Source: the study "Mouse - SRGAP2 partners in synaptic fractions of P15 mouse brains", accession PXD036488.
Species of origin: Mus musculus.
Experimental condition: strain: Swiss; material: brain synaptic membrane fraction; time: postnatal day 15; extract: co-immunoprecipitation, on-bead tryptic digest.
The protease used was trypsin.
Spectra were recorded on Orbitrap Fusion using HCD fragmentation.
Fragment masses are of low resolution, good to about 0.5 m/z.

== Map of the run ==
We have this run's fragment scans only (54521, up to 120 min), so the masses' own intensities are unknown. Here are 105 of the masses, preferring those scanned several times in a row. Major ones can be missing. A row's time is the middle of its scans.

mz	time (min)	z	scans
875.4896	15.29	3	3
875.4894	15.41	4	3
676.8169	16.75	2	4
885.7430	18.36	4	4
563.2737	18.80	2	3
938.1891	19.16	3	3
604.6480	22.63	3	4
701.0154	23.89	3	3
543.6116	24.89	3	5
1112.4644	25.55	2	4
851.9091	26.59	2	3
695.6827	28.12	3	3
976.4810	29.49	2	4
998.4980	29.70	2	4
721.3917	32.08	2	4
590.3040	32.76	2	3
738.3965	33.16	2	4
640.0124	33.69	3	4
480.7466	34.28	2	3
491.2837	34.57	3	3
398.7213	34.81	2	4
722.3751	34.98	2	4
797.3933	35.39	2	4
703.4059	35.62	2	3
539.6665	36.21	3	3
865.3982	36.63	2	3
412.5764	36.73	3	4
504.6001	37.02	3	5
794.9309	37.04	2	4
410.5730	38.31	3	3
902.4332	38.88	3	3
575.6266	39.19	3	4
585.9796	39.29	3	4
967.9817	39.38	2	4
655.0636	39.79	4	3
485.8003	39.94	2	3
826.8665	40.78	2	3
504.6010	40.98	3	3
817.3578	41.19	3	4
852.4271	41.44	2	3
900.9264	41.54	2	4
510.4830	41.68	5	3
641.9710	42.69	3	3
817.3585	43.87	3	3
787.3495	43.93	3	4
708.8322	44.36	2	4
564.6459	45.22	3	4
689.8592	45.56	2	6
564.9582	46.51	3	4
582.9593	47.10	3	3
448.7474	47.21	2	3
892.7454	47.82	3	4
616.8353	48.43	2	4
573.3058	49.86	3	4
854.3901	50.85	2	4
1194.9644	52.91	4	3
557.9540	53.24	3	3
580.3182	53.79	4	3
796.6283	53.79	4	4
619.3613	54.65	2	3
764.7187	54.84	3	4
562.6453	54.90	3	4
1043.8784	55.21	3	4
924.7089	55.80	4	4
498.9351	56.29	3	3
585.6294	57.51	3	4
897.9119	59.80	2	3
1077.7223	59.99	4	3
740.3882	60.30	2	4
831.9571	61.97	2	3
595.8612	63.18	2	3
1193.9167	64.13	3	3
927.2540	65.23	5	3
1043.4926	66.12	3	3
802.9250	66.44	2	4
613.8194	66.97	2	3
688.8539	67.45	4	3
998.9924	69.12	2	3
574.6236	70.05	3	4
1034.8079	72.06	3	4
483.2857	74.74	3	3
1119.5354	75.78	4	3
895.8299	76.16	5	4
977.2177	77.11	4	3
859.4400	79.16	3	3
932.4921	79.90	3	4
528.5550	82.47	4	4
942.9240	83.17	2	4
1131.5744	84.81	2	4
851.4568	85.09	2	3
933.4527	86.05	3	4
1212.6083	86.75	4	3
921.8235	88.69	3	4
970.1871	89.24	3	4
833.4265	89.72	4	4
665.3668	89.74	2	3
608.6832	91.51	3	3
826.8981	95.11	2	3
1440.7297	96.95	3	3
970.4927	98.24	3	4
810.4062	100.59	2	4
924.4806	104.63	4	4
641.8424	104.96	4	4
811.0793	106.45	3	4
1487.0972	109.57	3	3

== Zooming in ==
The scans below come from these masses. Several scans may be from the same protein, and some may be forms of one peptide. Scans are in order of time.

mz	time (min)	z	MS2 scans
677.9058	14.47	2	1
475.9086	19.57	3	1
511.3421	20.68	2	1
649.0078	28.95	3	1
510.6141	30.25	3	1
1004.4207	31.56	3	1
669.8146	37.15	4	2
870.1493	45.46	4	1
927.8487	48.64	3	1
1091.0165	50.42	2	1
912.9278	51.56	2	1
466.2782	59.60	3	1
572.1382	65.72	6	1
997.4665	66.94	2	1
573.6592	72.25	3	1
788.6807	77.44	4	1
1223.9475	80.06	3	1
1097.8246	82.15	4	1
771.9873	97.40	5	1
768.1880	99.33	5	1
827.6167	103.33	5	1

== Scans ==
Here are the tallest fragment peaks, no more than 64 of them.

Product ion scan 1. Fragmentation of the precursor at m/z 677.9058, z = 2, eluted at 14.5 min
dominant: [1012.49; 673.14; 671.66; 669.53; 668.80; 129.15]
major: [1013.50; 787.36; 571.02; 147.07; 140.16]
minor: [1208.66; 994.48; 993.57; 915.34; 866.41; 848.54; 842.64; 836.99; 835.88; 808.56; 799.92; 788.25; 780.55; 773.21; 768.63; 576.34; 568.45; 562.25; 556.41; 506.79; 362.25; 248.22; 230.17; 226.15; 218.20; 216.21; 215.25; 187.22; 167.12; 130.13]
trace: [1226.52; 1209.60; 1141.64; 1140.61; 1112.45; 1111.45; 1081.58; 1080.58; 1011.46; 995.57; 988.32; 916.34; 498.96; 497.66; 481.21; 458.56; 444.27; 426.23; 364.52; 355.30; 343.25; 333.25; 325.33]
Candidate sequences:
1. LTKPKPQAESKK - near certain, 99%
Source protein: Pleiotrophin (Ptn, P63089)
Ion assignments: y1-H2O (129.15), parent-H2O++ (668.80), y9 (1012.49), y9 isotope (1013.50), y10++ (571.02), y7 (787.36), y1 (147.07), y5 (562.25), y9-H2O (994.48), y9++ (506.79), y7 isotope (788.25), b5 (568.45), a2 (187.22), y3 (362.25), b9 (993.57), y8 (915.34), b2 (215.25), b11 (1208.66), y10 (1140.61), b3 (343.25), b10 (1080.58), b11 isotope (1209.60), y8 isotope (916.34), b3-H2O (325.33), b10 isotope (1081.58), y10 isotope (1141.64)

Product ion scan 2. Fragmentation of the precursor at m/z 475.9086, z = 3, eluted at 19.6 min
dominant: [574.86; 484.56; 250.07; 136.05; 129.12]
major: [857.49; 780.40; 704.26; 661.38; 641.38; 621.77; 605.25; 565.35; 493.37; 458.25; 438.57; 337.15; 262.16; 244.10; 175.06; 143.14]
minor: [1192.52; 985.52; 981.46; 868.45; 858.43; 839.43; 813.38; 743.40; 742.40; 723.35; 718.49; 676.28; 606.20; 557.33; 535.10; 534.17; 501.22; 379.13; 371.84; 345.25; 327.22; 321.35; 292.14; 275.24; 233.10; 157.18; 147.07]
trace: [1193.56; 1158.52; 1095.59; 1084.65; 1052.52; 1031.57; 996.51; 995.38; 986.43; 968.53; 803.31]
Candidate sequences:
1. NYYQDTPKQIR - very likely, 90%
Source protein: Nucleolar protein 16 (Nop16, Q9CPT5)
Ion assignments: imm. Y (136.05), y9++ (574.86), a2 (250.07), y5 (641.38), y8++ (493.37), y7 (857.49), y1 (175.06), y5++ (321.35), y6++ (371.84), y1-H2O (157.18), y6 (742.40), y7 isotope (858.43), y8 (985.52), y6 isotope (743.40), y7-H2O (839.43), y8-NH3 (968.53), y8 isotope (986.43)

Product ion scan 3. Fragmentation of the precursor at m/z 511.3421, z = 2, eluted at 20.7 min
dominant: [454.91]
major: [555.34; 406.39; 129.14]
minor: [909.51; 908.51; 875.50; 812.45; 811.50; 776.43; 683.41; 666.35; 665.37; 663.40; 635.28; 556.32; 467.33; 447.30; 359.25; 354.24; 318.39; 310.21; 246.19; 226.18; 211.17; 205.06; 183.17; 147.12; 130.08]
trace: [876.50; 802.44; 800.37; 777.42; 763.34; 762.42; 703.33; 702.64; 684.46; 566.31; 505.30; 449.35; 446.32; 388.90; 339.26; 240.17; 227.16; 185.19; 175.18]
Candidate sequences:
1. LPKQPVIVK - near certain, 99%
Source protein: Large ribosomal subunit protein uL15 (Rpl27a, P14115)
Ion assignments: y8++ (454.91), y5 (555.34), y1-H2O (129.14), y7++ (406.39), y7 (811.50), y1 (147.12), y6-NH3 (666.35), y6 (683.41), y2 (246.19), y8 (908.51), a2 (183.17), b7 (776.43), y6-H2O (665.37), b6 (663.40), b2 (211.17), b4 (467.33), y7 isotope (812.45), b8 (875.50), y3 (359.25), y8 isotope (909.51), y5 isotope (556.32), b4-H2O (449.35), y6 isotope (684.46), b3 (339.26), b7 isotope (777.42), b8 isotope (876.50)

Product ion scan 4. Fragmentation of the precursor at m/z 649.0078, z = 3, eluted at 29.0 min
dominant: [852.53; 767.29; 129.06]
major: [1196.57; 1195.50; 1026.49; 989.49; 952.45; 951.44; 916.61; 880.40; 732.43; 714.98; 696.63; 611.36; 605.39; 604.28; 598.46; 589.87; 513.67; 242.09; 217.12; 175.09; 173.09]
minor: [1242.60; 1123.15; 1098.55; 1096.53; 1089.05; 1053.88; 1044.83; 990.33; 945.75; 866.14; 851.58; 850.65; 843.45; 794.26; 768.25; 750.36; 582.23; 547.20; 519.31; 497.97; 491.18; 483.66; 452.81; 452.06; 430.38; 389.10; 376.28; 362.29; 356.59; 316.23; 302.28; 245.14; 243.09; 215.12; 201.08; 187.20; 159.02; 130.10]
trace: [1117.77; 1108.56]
Candidate sequences:
1. IKENKHPFALYGWGER - near certain, 99%
Source protein: Centriole, cilia and spindle-associated protein (Ccsap, Q8QZT2)
Ion assignments: y14++ (852.53), y6 (767.29), y10 (1195.50), y8 (951.44), y10++ (598.46), y5 (604.28), y1 (175.09), b6-H2O (732.43), y10 isotope (1196.57), y15+++ (611.36), y7 (880.40), y15++ (916.61), b2 (242.09), y8 isotope (952.45), b8++ (497.97), y14-H2O++ (843.45), y9 (1098.55), b6 (750.36), y6 isotope (768.25), y4 (547.20), imm. W (159.02)

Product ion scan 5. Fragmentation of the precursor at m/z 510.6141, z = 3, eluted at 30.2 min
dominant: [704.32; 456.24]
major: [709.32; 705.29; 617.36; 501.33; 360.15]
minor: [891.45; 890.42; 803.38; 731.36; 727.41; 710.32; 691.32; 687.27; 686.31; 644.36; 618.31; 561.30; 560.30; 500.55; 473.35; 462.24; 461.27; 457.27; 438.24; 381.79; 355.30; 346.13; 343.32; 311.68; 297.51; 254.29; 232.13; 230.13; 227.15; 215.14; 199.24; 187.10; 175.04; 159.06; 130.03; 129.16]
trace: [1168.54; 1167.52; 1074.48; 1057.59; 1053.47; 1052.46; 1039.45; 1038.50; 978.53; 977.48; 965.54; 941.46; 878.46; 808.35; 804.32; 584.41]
Candidate sequences:
1. DVPVPMVTPHPKGR - near certain, 99%
Source protein: Protein NYNRIN (Nynrin, Q5DTZ0)
Ion assignments: y3 (360.15), y10++ (560.30), y6++ (346.13), a2 (187.10), y1 (175.04), y6 (691.32), y2 (232.13), y5++ (297.51)

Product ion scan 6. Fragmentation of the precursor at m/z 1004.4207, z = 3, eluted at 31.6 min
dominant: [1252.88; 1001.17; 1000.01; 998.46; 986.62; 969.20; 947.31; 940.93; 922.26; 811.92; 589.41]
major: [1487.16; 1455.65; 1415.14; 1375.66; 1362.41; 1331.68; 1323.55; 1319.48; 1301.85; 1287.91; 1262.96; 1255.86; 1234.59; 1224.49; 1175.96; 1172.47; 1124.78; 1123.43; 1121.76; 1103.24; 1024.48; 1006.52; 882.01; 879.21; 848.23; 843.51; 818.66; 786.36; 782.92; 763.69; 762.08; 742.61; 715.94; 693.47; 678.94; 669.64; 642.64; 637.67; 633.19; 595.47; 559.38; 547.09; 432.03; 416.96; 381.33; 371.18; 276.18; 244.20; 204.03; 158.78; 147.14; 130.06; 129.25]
Candidate sequences:
1. WTHDKYQGDGIVEDDEETMENNEEK - very likely, 90%
Source protein: Bcl-2-associated transcription factor 1 (Bclaf1, Q8K019)
Ion assignments: y16++ (940.93), y5 (633.19), y20++ (1172.47), y9 (1123.43), y1 (147.14), y2 (276.18), y23++ (1362.41), b11 (1301.85)

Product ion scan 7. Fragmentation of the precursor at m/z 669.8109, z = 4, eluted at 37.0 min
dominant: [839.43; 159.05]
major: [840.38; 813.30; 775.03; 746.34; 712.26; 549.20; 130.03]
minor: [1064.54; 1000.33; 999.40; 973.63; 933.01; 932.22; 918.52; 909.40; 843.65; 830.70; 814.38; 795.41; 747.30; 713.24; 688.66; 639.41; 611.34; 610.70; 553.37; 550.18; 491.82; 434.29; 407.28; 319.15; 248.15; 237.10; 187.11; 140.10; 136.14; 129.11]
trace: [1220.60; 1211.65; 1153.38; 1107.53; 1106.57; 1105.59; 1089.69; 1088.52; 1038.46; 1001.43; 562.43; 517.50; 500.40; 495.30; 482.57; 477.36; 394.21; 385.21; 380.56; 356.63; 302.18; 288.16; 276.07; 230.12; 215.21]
Candidate sequences: unknown

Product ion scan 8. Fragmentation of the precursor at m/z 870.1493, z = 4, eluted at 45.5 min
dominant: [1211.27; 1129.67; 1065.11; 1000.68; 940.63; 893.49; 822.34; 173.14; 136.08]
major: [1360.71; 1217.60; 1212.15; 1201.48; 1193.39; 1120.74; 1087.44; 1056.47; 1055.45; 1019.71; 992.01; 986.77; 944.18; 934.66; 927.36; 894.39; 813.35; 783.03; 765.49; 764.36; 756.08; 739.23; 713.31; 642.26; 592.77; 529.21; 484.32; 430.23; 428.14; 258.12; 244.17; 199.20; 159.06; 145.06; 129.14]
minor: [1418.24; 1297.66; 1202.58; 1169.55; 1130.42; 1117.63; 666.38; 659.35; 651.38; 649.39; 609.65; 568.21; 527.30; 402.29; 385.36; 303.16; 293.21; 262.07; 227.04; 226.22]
Candidate sequences:
1. TAAWVLNNGQYEEDVEETEQNQDEAKHAEK with an M+2 precursor - likely, 70%
2. TAAWVLNN(deam)GQYEEDVEETEQNQDEAKHAEK with an M+1 precursor - long shot, 20%
A deamidated peptide is hard to tell from a heavier isotope of the unmodified one.
Source protein: RAS protein activator like 2 (Rasal2, E9PW37)
Ion assignments for the first candidate: y20++ or b21++ (1211.27), y18++ (1065.11), y19++ (1129.67), y15++ (893.49), imm. Y (136.08), y17++ (1000.68), b2 (173.14), y9 or b10 (1055.45), y13++ (764.36), b5 (529.21), y8 or b9 (927.36), b3 (244.17), imm. W (159.06), a2 (145.06), b4 (430.23), y4 (484.32), y23++ (1360.71), b11-NH3 (1201.48), b6 (642.26), y6-NH3 (666.38), b3-NH3 (227.04), b11-NH3 isotope (1202.58), y10 (1169.55), y11++ (649.39), y11 (1297.66)

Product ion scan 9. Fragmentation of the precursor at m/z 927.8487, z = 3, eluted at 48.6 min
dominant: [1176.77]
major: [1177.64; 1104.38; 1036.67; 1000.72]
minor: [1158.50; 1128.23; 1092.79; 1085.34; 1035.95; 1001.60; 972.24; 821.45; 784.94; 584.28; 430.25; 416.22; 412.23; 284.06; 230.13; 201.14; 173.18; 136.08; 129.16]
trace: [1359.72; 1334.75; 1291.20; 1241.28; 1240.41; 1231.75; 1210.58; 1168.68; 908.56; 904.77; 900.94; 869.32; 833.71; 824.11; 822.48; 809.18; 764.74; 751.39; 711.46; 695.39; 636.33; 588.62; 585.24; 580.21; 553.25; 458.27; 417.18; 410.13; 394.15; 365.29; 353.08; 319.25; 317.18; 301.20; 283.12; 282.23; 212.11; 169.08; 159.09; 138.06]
Candidate sequences:
1. LSTQPALAGPGAAPRAEASPIIQPAPATK - near certain, 99%
Source protein: Ubiquitin carboxyl-terminal hydrolase 8 (Usp8, Q80U87)
Ion assignments: y25++ (1176.77), y21++ (1000.72), y22++ or b22++ (1035.95), y25+++ (784.94), y20++ (972.24), y23++ (1092.79), y4 (416.22), y6 (584.28), y2-H2O (230.13), b2 (201.14), b4-H2O (412.23), y1-H2O (129.16), y24++ (1128.23), b4 (430.25), a2 (173.18), y3 (319.25), a10 (908.56), y4 isotope (417.18), y27++ (1291.20), y6 isotope (585.24), y3-H2O (301.20), y16++ (824.11), y28++ (1334.75), b7 (711.46)

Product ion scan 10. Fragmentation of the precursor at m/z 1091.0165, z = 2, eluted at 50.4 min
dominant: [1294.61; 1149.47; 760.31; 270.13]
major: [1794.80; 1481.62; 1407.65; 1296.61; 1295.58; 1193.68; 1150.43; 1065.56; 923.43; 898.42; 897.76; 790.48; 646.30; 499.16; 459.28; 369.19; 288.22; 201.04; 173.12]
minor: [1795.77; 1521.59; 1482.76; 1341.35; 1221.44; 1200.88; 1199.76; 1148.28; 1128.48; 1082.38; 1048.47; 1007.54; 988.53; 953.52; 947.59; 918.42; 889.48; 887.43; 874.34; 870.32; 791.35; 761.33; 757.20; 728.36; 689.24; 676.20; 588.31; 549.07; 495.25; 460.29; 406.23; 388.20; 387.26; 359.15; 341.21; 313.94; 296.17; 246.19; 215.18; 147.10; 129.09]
Candidate sequences:
1. TVSVPSEGQFPEYPQEGTTK - near certain, 99%
Source protein: RAS protein activator like 2 (Rasal2, E9PW37)
Ion assignments: y10 (1149.47), y7 (760.31), b3-H2O (270.13), y11 (1296.61), y16++ (897.76), b2 (201.04), b4-H2O (369.19), y16 (1794.80), y10 isotope (1150.43), a2 (173.12), y13 (1481.62), y12-NH3 (1407.65), y6-NH3 (646.30), y8 (923.43), b3 (288.22), y1-H2O (129.09), y7 isotope (761.33), b8 (757.20), y16 isotope (1795.77), y4 (406.23), b4 (387.26), y13 isotope (1482.76), y1 (147.10), y17++ (947.59), a4 (359.15)

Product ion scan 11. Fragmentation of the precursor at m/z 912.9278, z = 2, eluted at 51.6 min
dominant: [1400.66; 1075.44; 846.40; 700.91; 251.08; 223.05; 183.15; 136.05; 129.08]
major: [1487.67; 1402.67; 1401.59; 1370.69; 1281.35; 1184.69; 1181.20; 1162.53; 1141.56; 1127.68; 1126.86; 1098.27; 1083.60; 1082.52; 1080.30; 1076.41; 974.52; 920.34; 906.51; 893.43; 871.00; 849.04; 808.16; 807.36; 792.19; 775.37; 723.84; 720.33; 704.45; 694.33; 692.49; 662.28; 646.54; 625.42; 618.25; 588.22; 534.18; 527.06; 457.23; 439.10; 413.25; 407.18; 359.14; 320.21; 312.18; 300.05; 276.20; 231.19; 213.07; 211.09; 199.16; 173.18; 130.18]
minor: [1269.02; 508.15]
Candidate sequences:
1. SYSSPDITQALQEEEK - near certain, 99%
Source protein: Ubiquitin carboxyl-terminal hydrolase 8 (Usp8, Q80U87)
Ion assignments: imm. Y (136.05), a2 (223.05), y9 (1075.44), y12++ (700.91), y12 (1400.66), y1-H2O (129.08), b2 (251.08), y7 (846.40), y12 isotope (1401.59), y9 isotope (1076.41), y4 (534.18), y5 (662.28), b4-H2O (407.18), y2 (276.20), y6 (775.37), y8 (974.52), y13 (1487.67)

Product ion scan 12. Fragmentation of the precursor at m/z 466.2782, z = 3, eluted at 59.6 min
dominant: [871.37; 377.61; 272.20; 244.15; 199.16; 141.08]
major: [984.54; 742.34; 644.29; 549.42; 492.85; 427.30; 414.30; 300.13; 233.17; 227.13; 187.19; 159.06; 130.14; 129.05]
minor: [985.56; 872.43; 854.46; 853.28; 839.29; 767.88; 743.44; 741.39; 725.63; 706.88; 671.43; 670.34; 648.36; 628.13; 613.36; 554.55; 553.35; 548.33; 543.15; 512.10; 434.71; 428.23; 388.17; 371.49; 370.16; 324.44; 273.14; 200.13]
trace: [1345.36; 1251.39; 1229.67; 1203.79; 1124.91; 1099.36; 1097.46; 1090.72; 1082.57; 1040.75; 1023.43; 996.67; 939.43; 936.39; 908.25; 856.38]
Candidate sequences:
1. LWIIEAKDLAPK - near certain, 99%
Source protein: RAS protein activator like 2 (Rasal2, E9PW37)
Ion assignments: a2 or y5++ (272.20), y2 (244.15), y8 (871.37), y1-H2O (129.05), b2 (300.13), y9 (984.54), imm. W (159.06), y2-NH3 (227.13), y8-H2O++ (427.30), y9++ (492.85), y10++ (549.42), y7 (742.34), y8 isotope (872.43), y6 (671.43), y9 isotope (985.56), y5 (543.15), y7 isotope (743.44), b9 (1082.57)

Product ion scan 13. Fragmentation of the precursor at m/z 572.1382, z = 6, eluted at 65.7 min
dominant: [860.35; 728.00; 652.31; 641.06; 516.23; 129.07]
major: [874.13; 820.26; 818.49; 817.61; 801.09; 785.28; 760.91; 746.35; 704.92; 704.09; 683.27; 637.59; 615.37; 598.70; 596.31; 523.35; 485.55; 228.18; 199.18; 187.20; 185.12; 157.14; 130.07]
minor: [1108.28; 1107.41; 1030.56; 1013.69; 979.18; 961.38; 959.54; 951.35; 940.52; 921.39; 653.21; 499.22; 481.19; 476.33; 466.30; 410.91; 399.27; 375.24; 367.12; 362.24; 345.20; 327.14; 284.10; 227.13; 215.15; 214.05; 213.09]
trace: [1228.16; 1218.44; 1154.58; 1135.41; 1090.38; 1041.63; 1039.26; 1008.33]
Candidate sequences:
1. AGVPLRVEGPPDKEVHLILYHWTHSFSSQK - near certain, 99%
Source protein: Ganglioside-induced differentiation-associated protein 1 (Gdap1, O88741)
Ion assignments: b2 (129.07), y13++ (817.61), y12++ (760.91), y5 (596.31), y6 (683.27), y7 (820.26), b3 (228.18), y14++ (874.13), b10-NH3 (959.54), y8 (921.39), y3-NH3 (345.20), y9 (1107.41), y7++ (410.91), y3 (362.24), y9 isotope (1108.28), y9-NH3 (1090.38)

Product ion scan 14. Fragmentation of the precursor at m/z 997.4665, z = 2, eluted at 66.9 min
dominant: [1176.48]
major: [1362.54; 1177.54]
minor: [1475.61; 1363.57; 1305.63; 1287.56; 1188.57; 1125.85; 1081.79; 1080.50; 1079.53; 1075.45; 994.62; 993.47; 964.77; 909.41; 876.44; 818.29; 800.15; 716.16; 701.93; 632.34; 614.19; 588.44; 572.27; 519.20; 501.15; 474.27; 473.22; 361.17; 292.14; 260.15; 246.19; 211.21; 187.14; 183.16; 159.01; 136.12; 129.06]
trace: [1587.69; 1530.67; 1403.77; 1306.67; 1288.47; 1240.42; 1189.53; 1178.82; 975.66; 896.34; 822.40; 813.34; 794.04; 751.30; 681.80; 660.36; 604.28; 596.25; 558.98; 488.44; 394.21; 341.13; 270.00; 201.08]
Candidate sequences:
1. SATSGDIWPGLSAYDNSPR - near certain, 99%
Source protein: Bcl-2-associated transcription factor 1 (Bclaf1, Q8K019)
Ion assignments: y11 (1176.48), y11 isotope (1177.54), y12 (1362.54), y12 isotope (1363.57), b6-H2O (501.15), b8 (818.29), y8 (909.41), y4 (473.22), b7-H2O (614.19), b7 (632.34), b6 (519.20), b3 (260.15), imm. Y (136.12), y13 (1475.61), y10 (1079.53), y12++ (681.80), a7 (604.28), y6 (751.30), y3-H2O (341.13), y7 (822.40)

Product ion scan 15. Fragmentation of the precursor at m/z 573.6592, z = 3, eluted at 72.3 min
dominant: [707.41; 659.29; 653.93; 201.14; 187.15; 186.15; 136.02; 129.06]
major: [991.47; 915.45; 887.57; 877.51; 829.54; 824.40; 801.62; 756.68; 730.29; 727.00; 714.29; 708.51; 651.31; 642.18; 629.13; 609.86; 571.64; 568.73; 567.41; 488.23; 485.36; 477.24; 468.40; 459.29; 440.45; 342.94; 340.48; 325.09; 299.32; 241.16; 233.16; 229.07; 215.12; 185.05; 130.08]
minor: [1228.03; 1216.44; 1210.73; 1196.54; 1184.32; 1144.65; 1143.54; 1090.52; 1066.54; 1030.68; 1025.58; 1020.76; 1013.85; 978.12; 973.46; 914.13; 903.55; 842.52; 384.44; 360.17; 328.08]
Candidate sequences:
1. QGLLSEVNFASLVGKR with an M+1 precursor - near certain, 99%
Source protein: Mediator of RNA polymerase II transcription subunit 24 (Med24, Q99K74)
Ion assignments: y6 (659.29), b2 (186.15), y12++ (653.93), b3 (299.32), parent-H2O+++ (567.41), y7 (730.29), y4 (459.29), y8 (877.51), y9 (991.47), y3 (360.17), y10 (1090.52)

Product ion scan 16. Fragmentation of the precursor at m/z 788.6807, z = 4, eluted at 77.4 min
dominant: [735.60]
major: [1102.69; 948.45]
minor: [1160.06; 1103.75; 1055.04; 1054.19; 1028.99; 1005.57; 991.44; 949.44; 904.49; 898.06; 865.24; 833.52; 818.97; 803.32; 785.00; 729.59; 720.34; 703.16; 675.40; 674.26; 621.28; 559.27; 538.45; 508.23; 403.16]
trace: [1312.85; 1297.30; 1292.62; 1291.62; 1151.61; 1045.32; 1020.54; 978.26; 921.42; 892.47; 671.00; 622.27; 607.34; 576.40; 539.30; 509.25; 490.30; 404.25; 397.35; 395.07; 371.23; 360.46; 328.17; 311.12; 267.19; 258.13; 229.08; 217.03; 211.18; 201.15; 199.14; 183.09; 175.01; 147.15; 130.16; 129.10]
Candidate sequences:
1. HEQILVLDPPSDLKFKGPFTDVVTTNLK - near certain, 99%
Source protein: Vesicle-associated membrane protein-associated protein A (Vapa, Q9WV55)
Ion assignments: y20+++ (735.60), y20++ (1102.69), b8 (948.45), b6 (720.34), y19++ (1054.19), b8 isotope (949.44), b5 (621.28), b4 (508.23), b13++ (729.59), y5-NH3 (559.27), y21++ (1160.06), y16++ (904.49), b7 (833.52), b5++ (311.12), y5 (576.40), y1-H2O (129.10), b2 (267.19), b5 isotope (622.27), b3 (395.07), y12 (1291.62), b4 isotope (509.25), y1 (147.15), b4-H2O (490.30), y12 isotope (1292.62)

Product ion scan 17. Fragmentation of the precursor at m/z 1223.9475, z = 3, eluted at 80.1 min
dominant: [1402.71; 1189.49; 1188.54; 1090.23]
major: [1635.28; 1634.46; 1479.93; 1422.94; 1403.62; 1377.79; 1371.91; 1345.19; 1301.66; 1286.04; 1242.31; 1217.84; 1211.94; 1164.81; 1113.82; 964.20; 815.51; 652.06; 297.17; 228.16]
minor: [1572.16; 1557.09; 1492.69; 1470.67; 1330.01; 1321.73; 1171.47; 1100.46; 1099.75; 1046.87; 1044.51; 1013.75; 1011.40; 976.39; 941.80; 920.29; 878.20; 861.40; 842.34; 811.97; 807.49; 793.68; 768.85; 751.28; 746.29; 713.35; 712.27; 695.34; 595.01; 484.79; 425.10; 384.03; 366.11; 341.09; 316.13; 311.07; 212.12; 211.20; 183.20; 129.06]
Candidate sequences:
1. INSSPNVNTTASGVEDLNIIQVTIPDDDNERLSK with an M+1 precursor - long shot, 35%
2. INSSPNVNTTASGVEDLN(deam)IIQVTIPDDDNERLSK - long shot, 30%
3. INSSPNVNTTASGVEDLNIIQ(deam)VTIPDDDNERLSK - long shot, 10%
Source protein: General transcription factor II-I (Gtf2i, Q9ESZ8), if the peptide is right
Ion assignments for the first candidate: y10 (1188.54), y10 isotope (1189.49), y12 (1402.71), y30+++ (1090.23), y25++ (1371.91), y23++ (1286.04), b19++ (964.20), b2 (228.16), parent-H2O+++ (1217.84), b3-H2O (297.17), y14++ (815.51), y11 (1301.66), y22++ (1242.31), y30++ (1634.46), y12 isotope (1403.62), y8 (976.39), y6 (746.29), b7 (712.27), y10++ (595.01), y7 (861.40), b2-NH3 (211.20), y19++ (1099.75), b10-NH3 or b20-H2O++ (1011.40), b7-NH3 or y18+++ (695.34)

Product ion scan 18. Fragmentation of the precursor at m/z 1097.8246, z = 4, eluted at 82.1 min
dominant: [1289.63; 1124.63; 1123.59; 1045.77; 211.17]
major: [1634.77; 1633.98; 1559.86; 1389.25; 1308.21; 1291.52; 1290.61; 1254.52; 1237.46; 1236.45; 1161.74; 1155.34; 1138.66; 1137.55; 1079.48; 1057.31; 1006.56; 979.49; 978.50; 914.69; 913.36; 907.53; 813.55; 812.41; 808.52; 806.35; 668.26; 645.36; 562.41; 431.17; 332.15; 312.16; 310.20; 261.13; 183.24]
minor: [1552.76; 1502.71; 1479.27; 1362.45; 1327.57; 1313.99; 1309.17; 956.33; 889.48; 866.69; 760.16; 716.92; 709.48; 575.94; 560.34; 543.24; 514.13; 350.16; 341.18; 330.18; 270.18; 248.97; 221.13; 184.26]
Candidate sequences: no reliable match

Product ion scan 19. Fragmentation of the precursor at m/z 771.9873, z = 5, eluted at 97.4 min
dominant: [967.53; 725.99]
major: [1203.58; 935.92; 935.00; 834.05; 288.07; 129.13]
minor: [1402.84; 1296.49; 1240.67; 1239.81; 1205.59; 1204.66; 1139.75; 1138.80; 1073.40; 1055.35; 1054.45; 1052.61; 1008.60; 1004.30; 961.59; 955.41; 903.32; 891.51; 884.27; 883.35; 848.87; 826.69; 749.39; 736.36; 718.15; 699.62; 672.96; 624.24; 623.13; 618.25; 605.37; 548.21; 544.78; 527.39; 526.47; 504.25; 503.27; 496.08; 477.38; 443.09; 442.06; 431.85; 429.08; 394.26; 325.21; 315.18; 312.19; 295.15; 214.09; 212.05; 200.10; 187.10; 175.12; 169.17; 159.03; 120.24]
Candidate sequences:
1. FM(ox)VQTIFAPPNISDMEAVWKEAKPDELMDSKLR with an M+3 precursor - very likely, 95%
Source protein: Vesicle-associated membrane protein-associated protein A (Vapa, Q9WV55)
Ion assignments: y25+++ (967.53), y24+++ (935.00), y2 (288.07), y10 (1203.58), y10 isotope (1204.66), y21++ (1239.81), b6 (736.36), imm. W (159.03), y6 (749.39), b5 (623.13), b23+++ (884.27), y21+++ (826.69), y4 (503.27), b7 (883.35), y5 (618.25), y17+++ (672.96), b3 (394.26), y17++ (1008.60), b2 (295.15), b18++ (1004.30), y1 (175.12), b5++ (312.19), y7++ (431.85), y19++ (1138.80)

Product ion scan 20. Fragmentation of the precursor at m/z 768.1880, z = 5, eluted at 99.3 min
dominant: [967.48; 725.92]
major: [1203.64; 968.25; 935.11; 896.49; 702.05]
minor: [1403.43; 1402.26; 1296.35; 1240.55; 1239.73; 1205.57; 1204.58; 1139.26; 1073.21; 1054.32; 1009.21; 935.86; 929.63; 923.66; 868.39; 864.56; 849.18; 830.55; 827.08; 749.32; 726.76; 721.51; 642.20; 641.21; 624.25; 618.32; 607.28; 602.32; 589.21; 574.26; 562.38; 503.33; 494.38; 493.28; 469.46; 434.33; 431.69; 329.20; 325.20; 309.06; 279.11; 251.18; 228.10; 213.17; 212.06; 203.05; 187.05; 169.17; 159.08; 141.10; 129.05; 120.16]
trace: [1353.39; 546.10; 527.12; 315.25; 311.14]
Candidate sequences:
1. FMVQTIFAPPNISDMEAVWKEAKPDELMDSKLR - near certain, 99%
Source protein: Vesicle-associated membrane protein-associated protein A (Vapa, Q9WV55)
Ion assignments: y25+++ (967.48), y24+++ (935.11), y10 (1203.64), y12++ (702.05), y21+++ (827.08), y15++ (923.66), y10 isotope (1204.58), y21++ (1239.73), y10++ (602.32), b2 (279.11), y14++ (830.55), a2 (251.18), y22+++ (864.56), imm. W (159.08), y6 (749.32), y4 (503.33), imm. F (120.16), y22++ (1296.35), y18++ (1073.21), b5 (607.28), b5-H2O (589.21), y5 (618.32), y7++ (431.69), y23++ (1353.39)

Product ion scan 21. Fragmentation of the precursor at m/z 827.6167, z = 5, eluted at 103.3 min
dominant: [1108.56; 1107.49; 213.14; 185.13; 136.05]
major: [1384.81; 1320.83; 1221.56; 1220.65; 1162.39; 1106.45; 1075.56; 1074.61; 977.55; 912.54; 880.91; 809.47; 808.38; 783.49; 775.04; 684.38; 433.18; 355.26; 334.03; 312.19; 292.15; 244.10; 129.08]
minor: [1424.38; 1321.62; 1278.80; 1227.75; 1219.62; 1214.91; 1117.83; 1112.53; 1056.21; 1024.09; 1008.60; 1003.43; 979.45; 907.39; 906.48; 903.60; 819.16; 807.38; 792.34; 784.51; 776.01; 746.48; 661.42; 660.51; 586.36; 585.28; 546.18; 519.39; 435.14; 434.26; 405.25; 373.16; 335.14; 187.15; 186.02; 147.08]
Candidate sequences:
1. VLVLDDTNHERERLDQLFEMADQYQYQ(deam)VVLVEPK - very likely, 85%
2. VLVLDDTNHERERLDQLFEMADQYQ(deam)YQVVLVEPK - long shot, 5%
These differ only in where the modification sits.
Source protein: 2',3'-cyclic-nucleotide 3'-phosphodiesterase (Cnp, P16330)
Ion assignments for the first candidate: imm. Y (136.05), a2 (185.13), a10 (1108.56), b2 (213.14), y2 (244.10), b30+++ (1221.56), y9 (1075.56), b22++ (1320.83), b19++ (1162.39), y8 (912.54), y6 (684.38), b19+++ (775.04), y1-H2O (129.08), b22+++ (880.91), y7 (783.49), b23++ (1384.81), b3 (312.19), b15++ (903.60), y5 (585.28), y15++ (906.48), a9 (979.45), b20++ (1227.75), b17++ (1024.09), y3 (373.16), y7 isotope (784.51), y1 (147.08)

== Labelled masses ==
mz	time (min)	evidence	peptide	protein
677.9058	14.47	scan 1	LTKPKPQAESKK	Ptn
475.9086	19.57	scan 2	NYYQDTPKQIR	Nop16
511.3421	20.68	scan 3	LPKQPVIVK	Rpl27a
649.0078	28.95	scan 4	IKENKHPFALYGWGER	Ccsap
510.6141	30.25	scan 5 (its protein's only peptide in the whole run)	DVPVPMVTPHPKGR	Nynrin (rests on one peptide)
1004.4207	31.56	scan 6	WTHDKYQGDGIVEDDEETMENNEEK	Bclaf1
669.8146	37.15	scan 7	no label	-
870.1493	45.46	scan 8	TAAWVLNNGQYEEDVEETEQNQDEAKHAEK with an M+2 precursor (uncertain)	Rasal2
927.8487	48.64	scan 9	LSTQPALAGPGAAPRAEASPIIQPAPATK	Usp8
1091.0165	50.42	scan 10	TVSVPSEGQFPEYPQEGTTK	Rasal2
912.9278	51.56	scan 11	SYSSPDITQALQEEEK	Usp8
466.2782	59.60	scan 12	LWIIEAKDLAPK	Rasal2
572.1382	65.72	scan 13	AGVPLRVEGPPDKEVHLILYHWTHSFSSQK	Gdap1
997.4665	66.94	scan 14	SATSGDIWPGLSAYDNSPR	Bclaf1
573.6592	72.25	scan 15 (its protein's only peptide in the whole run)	QGLLSEVNFASLVGKR with an M+1 precursor	Med24 (rests on one peptide)
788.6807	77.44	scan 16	HEQILVLDPPSDLKFKGPFTDVVTTNLK	Vapa
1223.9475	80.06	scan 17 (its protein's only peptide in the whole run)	INSSPNVNTTASGVEDLNIIQVTIPDDDNERLSK with an M+1 precursor (only a guess)	Gtf2i, if the peptide is right (rests on one peptide)
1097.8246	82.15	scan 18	no label	-
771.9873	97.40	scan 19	FM(ox)VQTIFAPPNISDMEAVWKEAKPDELMDSKLR with an M+3 precursor	Vapa
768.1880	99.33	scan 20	FMVQTIFAPPNISDMEAVWKEAKPDELMDSKLR	Vapa
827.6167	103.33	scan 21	VLVLDDTNHERERLDQLFEMADQYQYQ(deam)VVLVEPK (site uncertain)	Cnp

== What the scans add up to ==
- Scans 6 and 14: 2 peptides of Bcl-2-associated transcription factor 1 (Bclaf1, Q8K019). These scans cover residues 205-223 and 886-910 of its 919 residues.
- Scans 8, 10 and 12: 3 peptides of RAS protein activator like 2 (Rasal2, E9PW37). These scans cover residues 131-150, 320-331 and 1106-1135 of its 1286 residues.
- Scans 9 and 11: 2 peptides of Ubiquitin carboxyl-terminal hydrolase 8 (Usp8, Q80U87). These scans cover residues 374-402 and 678-693 of its 1080 residues.
- Scans 16, 19 and 20: 2 peptides of Vesicle-associated membrane protein-associated protein A (Vapa, Q9WV55). These scans cover residues 11-38 and 95-127 of its 249 residues.